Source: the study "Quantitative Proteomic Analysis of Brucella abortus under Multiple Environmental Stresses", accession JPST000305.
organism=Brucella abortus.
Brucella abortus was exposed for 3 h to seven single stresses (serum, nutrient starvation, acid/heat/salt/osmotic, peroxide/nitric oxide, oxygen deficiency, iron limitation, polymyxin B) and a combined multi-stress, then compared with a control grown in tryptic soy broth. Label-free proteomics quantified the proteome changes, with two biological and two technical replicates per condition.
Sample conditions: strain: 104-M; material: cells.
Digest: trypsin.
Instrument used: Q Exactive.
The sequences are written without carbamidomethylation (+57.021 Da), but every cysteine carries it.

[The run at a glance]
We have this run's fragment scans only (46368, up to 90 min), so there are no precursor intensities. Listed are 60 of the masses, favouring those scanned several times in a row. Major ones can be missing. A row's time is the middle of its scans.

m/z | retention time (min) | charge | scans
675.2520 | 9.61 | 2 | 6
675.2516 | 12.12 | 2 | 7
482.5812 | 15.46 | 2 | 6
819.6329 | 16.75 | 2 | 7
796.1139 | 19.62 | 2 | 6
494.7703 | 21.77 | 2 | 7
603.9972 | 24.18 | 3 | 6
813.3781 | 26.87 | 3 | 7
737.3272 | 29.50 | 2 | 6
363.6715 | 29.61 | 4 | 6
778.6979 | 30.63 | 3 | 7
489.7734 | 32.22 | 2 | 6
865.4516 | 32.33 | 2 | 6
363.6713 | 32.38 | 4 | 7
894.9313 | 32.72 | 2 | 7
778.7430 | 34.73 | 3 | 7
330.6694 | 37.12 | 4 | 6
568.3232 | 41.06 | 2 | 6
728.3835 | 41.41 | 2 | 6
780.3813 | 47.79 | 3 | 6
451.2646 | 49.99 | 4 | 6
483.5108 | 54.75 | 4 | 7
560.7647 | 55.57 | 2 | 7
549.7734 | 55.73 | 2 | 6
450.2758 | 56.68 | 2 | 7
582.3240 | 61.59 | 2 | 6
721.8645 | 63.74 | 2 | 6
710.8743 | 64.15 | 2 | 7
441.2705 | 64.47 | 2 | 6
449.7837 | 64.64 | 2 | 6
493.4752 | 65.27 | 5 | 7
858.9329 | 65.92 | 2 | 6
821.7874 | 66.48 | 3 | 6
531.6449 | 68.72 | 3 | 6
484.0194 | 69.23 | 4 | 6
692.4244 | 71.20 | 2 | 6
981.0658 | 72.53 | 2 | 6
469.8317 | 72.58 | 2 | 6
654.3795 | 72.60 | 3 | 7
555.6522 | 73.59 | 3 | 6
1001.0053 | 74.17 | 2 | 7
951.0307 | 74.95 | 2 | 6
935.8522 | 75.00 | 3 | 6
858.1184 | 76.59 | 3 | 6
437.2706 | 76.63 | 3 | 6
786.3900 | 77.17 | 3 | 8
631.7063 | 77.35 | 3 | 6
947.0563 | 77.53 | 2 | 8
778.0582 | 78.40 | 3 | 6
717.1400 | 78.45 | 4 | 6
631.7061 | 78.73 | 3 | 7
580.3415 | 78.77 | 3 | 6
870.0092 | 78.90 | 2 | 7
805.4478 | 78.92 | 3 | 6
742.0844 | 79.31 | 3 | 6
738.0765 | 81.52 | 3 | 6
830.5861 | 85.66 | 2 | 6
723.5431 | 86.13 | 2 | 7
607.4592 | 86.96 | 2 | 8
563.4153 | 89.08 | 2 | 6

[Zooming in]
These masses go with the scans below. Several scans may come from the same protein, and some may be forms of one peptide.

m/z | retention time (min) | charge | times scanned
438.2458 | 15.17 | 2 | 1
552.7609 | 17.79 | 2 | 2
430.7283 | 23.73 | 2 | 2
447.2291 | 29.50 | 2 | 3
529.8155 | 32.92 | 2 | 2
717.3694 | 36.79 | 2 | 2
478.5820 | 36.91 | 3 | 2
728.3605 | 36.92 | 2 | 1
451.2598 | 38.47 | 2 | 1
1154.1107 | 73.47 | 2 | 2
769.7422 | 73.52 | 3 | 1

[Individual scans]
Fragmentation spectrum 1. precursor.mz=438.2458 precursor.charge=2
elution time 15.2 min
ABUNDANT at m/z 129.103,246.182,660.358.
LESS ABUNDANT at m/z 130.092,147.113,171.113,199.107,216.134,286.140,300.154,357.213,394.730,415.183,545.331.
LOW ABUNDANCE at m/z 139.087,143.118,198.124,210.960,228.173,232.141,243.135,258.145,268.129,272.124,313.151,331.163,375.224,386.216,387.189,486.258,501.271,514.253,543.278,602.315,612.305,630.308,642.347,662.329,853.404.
Candidate sequences:
1. SKDGLEVK, 99%
From: 25 kDa outer-membrane immunogenic protein (omp25, Q44664)
Explained peaks: {"129.103": "y1-H2O+", "143.118": "internal GL-CO", "147.113": "y1+", "171.113": "internal GL", "198.124": "b2-H2O+", "199.107": "b2-NH3+", "216.134": "b2+", "228.173": "y2-H2O+", "243.135": "internal LE", "246.182": "y2+", "286.140": "internal DGL", "300.154": "internal GLE", "313.151": "b3-H2O+", "331.163": "b3+", "357.213": "y3-H2O+", "375.224": "y3+", "386.216": "y7-NH3++", "394.730": "y7++", "415.183": "internal DGLE", "501.271": "b5+", "545.331": "y5+", "602.315": "a6+", "612.305": "b6-H2O+", "630.308": "b6+", "642.347": "y6-H2O+", "660.358": "y6+"}

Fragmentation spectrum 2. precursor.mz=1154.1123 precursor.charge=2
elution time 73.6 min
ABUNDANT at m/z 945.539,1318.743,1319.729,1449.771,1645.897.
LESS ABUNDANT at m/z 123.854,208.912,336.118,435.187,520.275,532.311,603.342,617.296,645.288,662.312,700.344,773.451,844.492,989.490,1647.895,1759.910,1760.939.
Candidate sequences:
1. VGYDLNPVMPYLTAGIAGSQIK, 90%
From: 25 kDa outer-membrane immunogenic protein (omp25, Q44664)
Explained peaks: {"336.118": "internal GYD", "435.187": "b4+", "532.311": "y5+", "603.342": "y6+", "645.288": "b6-NH3+", "662.312": "b6+", "773.451": "y8+", "844.492": "y9+", "945.539": "y10+", "989.490": "b9+", "1318.743": "y13+", "1449.771": "y14+", "1645.897": "y16+", "1759.910": "y17+"}

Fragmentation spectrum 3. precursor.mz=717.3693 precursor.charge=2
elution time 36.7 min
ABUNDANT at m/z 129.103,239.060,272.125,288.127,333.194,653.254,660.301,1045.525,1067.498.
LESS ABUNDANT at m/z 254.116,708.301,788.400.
Candidate sequences:
1. TSTVGSIKPDDWK, 90%
From: 25 kDa outer-membrane immunogenic protein (omp25, Q44664)
Explained peaks: {"129.103": "y1-H2O+", "272.125": "b3-H2O+", "333.194": "y2+", "660.301": "y5+", "788.400": "y6+", "1045.525": "y9+"}

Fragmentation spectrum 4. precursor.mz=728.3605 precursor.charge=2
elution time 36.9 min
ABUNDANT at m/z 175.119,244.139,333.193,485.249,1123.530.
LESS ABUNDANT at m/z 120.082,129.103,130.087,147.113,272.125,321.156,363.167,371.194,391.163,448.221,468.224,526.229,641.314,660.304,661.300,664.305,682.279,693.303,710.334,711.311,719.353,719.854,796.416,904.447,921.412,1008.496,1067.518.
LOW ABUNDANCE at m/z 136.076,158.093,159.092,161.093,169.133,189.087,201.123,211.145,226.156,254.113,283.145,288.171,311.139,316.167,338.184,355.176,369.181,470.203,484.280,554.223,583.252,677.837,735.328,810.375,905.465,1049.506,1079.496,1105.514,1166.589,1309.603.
Against scan 3, this peptide measures about 21.98 Da heavier. Shared peaks include that scan's y2+. Shifted by that mass: that scan's y5+ to 682.279, y6+ to 810.375, y9+ to 1067.518.
Candidate sequences:
1. TSTVGSIKPDDWK + a sodium ion in place of a proton (+21.982 Da) (site open), 90%
From: 25 kDa outer-membrane immunogenic protein (omp25, Q44664)
Explained peaks: {"129.103": "y1-H2O+", "130.087": "y1-NH3+", "147.113": "y1+", "159.092": "immonium W", "161.093": "a2+", "189.087": "b2+", "272.125": "b3-H2O+", "316.167": "y2-NH3+", "333.193": "y2+", "363.167": "internal KPD[Cation:Na]", "371.194": "b4-H2O+", "448.221": "y3+", "677.837": "y12++", "682.279": "y5+", "719.353": "p-H2O++", "719.854": "p-NH3++", "810.375": "y6+", "1008.496": "b10+", "1049.506": "y9-H2O+", "1067.518": "y9+", "1105.514": "b11-H2O+", "1123.530": "b11+", "1166.589": "y10+", "1309.603": "b12+"}

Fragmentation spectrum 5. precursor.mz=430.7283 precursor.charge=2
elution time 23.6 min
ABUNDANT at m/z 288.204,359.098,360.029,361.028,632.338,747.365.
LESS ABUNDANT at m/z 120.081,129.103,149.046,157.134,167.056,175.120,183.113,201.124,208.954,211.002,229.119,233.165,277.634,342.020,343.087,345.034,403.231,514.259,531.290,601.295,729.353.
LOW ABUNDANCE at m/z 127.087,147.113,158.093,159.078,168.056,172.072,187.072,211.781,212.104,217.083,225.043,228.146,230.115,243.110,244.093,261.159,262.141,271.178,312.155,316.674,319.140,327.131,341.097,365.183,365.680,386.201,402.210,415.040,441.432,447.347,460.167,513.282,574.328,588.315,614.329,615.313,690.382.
Candidate sequences:
1. LDTQDIR, 99%
From: 25 kDa outer-membrane immunogenic protein (omp25, Q44664)
Explained peaks: {"158.093": "y1-NH3+", "175.120": "y1+", "201.124": "a2+", "212.104": "internal TQ-H2O", "217.083": "internal DT", "229.119": "b2+", "230.115": "internal TQ", "244.093": "internal QD", "271.178": "y2-NH3+", "288.204": "y2+", "312.155": "b3-H2O+", "316.674": "y5++", "365.183": "y6-H2O++", "386.201": "y3-NH3+", "403.231": "y3+", "460.167": "internal DTQD", "513.282": "y4-H2O+", "514.259": "y4-NH3+", "531.290": "y4+", "614.329": "y5-H2O+", "615.313": "y5-NH3+", "632.338": "y5+", "729.353": "y6-H2O+", "747.365": "y6+"}

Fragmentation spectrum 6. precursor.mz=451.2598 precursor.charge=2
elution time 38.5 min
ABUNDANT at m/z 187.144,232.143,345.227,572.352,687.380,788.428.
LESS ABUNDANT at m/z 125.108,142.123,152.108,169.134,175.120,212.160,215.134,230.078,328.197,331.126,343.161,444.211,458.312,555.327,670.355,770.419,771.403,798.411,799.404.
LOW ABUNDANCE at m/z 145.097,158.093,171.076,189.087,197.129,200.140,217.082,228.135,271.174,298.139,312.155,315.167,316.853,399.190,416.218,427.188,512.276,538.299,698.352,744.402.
Candidate sequences:
1. LTDNILGR, 99%
From: 25 kDa outer-membrane immunogenic protein (omp25, Q44664)
Explained peaks: {"158.093": "y1-NH3+", "175.120": "y1+", "187.144": "a2+", "189.087": "internal TD-CO", "197.129": "b2-H2O+", "200.140": "internal NI-CO", "217.082": "internal TD", "228.135": "internal NI", "230.078": "internal DN", "232.143": "y2+", "312.155": "b3-H2O+", "328.197": "y3-NH3+", "331.126": "internal TDN", "343.161": "internal DNI", "345.227": "y3+", "416.218": "a4+", "427.188": "b4-NH3+", "444.211": "b4+", "458.312": "y4+", "555.327": "y5-NH3+", "572.352": "y5+", "670.355": "y6-NH3+", "687.380": "y6+", "770.419": "y7-H2O+", "771.403": "y7-NH3+", "788.428": "y7+"}

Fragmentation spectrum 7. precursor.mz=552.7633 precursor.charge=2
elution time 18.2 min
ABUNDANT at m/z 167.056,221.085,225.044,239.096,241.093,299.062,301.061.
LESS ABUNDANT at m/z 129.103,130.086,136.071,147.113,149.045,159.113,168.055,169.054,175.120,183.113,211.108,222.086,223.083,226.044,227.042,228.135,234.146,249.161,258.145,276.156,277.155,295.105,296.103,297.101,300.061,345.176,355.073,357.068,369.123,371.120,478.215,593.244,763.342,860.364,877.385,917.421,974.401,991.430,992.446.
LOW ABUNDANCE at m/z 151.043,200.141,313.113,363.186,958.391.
Candidate sequences:
1. LNNGLDDESK, 99%
From: 25 kDa outer-membrane immunogenic protein (omp25, Q44664)
Explained peaks: {"129.103": "y1-H2O+", "130.086": "y1-NH3+", "147.113": "y1+", "200.141": "a2+", "211.108": "b2-NH3+", "228.135": "b2+", "234.146": "y2+", "345.176": "y3-H2O+", "363.186": "y3+", "478.215": "y4+", "593.244": "y5+", "763.342": "y7+", "860.364": "y8-NH3+", "877.385": "y8+", "974.401": "y9-NH3+", "991.430": "y9+"}

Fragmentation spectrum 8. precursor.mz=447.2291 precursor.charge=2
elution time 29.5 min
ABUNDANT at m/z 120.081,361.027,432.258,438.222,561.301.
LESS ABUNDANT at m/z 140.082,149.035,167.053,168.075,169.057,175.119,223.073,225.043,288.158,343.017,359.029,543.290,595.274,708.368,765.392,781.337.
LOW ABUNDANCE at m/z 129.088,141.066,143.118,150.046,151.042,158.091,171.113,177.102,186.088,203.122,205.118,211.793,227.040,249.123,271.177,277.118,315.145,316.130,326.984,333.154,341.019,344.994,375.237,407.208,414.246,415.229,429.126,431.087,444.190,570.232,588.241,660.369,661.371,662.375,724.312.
Candidate sequences:
1. QGFEGSLR, 99%
From: 25 kDa outer-membrane immunogenic protein (omp25, Q44664)
Explained peaks: {"120.081": "immonium F", "158.091": "a2+", "168.075": "b2-H2O+", "175.119": "y1+", "186.088": "b2+", "249.123": "internal FE-CO", "271.177": "y2-NH3+", "277.118": "internal FE", "315.145": "b3-H2O+", "316.130": "b3-NH3+", "333.154": "b3+", "375.237": "y3+", "414.246": "y4-H2O+", "415.229": "y4-NH3+", "432.258": "y4+", "438.222": "p-H2O++", "444.190": "b4-H2O+", "543.290": "y5-H2O+", "561.301": "y5+", "588.241": "b6-H2O+", "708.368": "y6+", "765.392": "y7+"}
Likely co-fragmented peptide: LGEGMTMR, 2+, precursor 447.71. Ions: b2+ 171.113, y3+ 407.208, y5+ 595.274, y6+ 724.312, y7+ 781.337

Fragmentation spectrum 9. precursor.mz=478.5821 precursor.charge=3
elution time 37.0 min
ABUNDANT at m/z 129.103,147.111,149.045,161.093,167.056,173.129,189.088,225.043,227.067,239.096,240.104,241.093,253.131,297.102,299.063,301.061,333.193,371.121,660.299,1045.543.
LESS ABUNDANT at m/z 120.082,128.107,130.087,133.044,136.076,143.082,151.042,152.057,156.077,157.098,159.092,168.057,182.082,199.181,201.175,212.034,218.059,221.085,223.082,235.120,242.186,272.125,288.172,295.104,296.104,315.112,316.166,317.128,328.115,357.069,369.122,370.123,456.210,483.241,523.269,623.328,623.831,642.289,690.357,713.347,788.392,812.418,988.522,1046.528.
The same neutral mass as scan 3, at another charge and at about the same time. The peaks in common include scan 3's y2+, y5+, y6+ and y9+.
Candidate sequences:
1. TSTVGSIKPDDWK, 99%
From: 25 kDa outer-membrane immunogenic protein (omp25, Q44664)
Explained peaks: {"129.103": "y1-H2O+", "130.087": "y1-NH3+", "147.111": "y1+", "159.092": "immonium W", "161.093": "a2+", "189.088": "b2+", "272.125": "b3-H2O+", "316.166": "y2-NH3+", "328.115": "internal PDD", "333.193": "y2+", "456.210": "internal KPDD", "523.269": "y9++", "623.328": "y11++", "623.831": "y11++ M+1", "642.289": "y5-H2O+", "660.299": "y5+", "788.392": "y6+", "988.522": "y8+", "1045.543": "y9+"}

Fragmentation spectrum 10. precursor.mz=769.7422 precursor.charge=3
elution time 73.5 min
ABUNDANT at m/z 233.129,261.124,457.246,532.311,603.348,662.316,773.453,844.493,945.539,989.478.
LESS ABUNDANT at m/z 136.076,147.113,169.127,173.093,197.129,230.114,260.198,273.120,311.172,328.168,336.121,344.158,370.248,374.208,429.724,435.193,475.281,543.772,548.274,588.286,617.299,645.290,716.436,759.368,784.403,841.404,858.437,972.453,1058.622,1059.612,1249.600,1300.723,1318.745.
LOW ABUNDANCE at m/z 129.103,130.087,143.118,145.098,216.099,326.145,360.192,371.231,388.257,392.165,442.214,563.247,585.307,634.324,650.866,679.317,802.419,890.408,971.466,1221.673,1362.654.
Same neutral mass as scan 2, in a different charge state and at about the same time. Recurring here: that scan's b6+, b9+, y5+, y6+, y8+, y9+, y10+ and y13+.
Candidate sequences:
1. VGYDLNPVMPYLTAGIAGSQIK, 99%
From: 25 kDa outer-membrane immunogenic protein (omp25, Q44664)
Explained peaks: {"129.103": "a2+", "130.087": "y1-NH3+", "136.076": "immonium Y", "145.098": "internal TA-CO", "147.113": "y1+", "173.093": "internal TA", "197.129": "internal PV", "216.099": "internal SQ", "230.114": "internal TAG", "233.129": "internal PY-CO", "260.198": "y2+", "261.124": "internal PY", "273.120": "internal GSQ", "311.172": "internal NPV", "328.168": "internal PVM", "336.121": "internal GYD", "344.158": "internal AGSQ", "370.248": "y3-H2O+", "371.231": "y3-NH3+", "374.208": "internal PYL", "388.257": "y3+", "392.165": "internal MPY", "435.193": "b4+", "442.214": "internal NPVM", "532.311": "y5+", "548.274": "b5+", "588.286": "internal PVMPY", "603.348": "y6+", "634.324": "a6+", "645.290": "b6-NH3+", "650.866": "y13-H2O++", "662.316": "b6+", "716.436": "y7+", "759.368": "b7+", "773.453": "y8+", "841.404": "b8-NH3+", "844.493": "y9+", "858.437": "b8+", "945.539": "y10+", "971.466": "b9-H2O+", "972.453": "b9-NH3+", "989.478": "b9+", "1058.622": "y11+", "1249.600": "b11+", "1300.723": "y13-H2O+", "1318.745": "y13+"}

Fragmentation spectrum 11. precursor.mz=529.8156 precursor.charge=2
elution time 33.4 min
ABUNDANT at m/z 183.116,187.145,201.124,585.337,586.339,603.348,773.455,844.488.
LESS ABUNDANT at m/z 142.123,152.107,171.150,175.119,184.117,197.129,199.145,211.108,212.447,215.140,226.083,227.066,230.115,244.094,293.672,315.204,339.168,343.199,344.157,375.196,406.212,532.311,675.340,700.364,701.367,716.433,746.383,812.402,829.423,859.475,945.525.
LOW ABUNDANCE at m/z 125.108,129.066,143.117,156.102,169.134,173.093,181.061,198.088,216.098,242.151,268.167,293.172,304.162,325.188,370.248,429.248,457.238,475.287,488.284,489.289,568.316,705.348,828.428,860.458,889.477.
Compared with scan 10, this peptide measures about 1248.59 Da lighter. The peaks in common include scan 10's y5+, y6+, y7+, y8+ and y9+.
Candidate sequences:
1. LTAGIAGSQIK, 99%
From: 25 kDa outer-membrane immunogenic protein (omp25, Q44664)
Explained peaks: {"187.145": "a2+", "197.129": "b2-H2O+", "198.088": "internal AGS-H2O", "215.140": "b2+", "216.098": "internal AGS", "230.115": "internal TAG", "242.151": "internal AGI", "268.167": "b3-H2O+", "293.172": "y6-H2O++", "315.204": "a4+", "325.188": "b4-H2O+", "343.199": "b4+", "344.157": "internal AGSQ", "370.248": "y3-H2O+", "475.287": "y4+", "532.311": "y5+", "585.337": "y6-H2O+", "603.348": "y6+", "716.433": "y7+", "773.455": "y8+", "844.488": "y9+"}

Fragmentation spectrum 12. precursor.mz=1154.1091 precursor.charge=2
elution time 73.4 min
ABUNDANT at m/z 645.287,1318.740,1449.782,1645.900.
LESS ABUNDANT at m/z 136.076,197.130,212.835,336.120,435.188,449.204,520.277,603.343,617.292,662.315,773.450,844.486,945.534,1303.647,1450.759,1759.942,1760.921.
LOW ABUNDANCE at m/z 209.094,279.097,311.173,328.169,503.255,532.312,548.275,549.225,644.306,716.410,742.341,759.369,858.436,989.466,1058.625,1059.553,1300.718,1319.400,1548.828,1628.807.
Same neutral mass as scan 10, at another charge and at about the same time. Shared peaks include that scan's b9+, y5+, y6+, y8+, y9+, y10+, y11+ and y13+.
Candidate sequences:
1. VGYDLNPVMPYLTAGIAGSQIK, 99%
From: 25 kDa outer-membrane immunogenic protein (omp25, Q44664)
Explained peaks: {"136.076": "immonium Y", "197.130": "internal PV", "279.097": "internal YD", "311.173": "internal NPV", "328.169": "internal PVM", "336.120": "internal GYD", "435.188": "b4+", "449.204": "internal GYDL", "520.277": "a5+", "532.312": "y5+", "548.275": "b5+", "603.343": "y6+", "644.306": "b6-H2O+", "645.287": "b6-NH3+", "662.315": "b6+", "742.341": "b7-NH3+", "759.369": "b7+", "773.450": "y8+", "844.486": "y9+", "858.436": "b8+", "945.534": "y10+", "989.466": "b9+", "1058.625": "y11+", "1300.718": "y13-H2O+", "1318.740": "y13+", "1449.782": "y14+", "1548.828": "y15+", "1645.900": "y16+", "1759.942": "y17+"}

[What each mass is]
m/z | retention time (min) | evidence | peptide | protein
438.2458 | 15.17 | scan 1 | SKDGLEVK | omp25
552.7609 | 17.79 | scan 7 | LNNGLDDESK | omp25
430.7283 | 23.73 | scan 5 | LDTQDIR | omp25
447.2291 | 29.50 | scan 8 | QGFEGSLR | omp25
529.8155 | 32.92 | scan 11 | LTAGIAGSQIK | omp25
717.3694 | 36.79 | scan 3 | TSTVGSIKPDDWK | omp25
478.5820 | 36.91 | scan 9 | TSTVGSIKPDDWK | omp25
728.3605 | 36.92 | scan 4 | TSTVGSIKPDDWK with a sodium ion in place of a proton (+21.982 Da) (unlocalised) | omp25
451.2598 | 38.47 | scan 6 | LTDNILGR | omp25
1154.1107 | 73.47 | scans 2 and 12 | VGYDLNPVMPYLTAGIAGSQIK | omp25
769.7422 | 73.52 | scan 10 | VGYDLNPVMPYLTAGIAGSQIK | omp25

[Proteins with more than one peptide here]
- Scans 1, 2, 3, 4, 5, 6, 7, 8, 9, 10, 11 and 12: 8 peptides of 25 kDa outer-membrane immunogenic protein (omp25, Q44664). These scans cover residues 63-75, 105-120, 123-154, 169-176 and 200-206 of its 213 residues.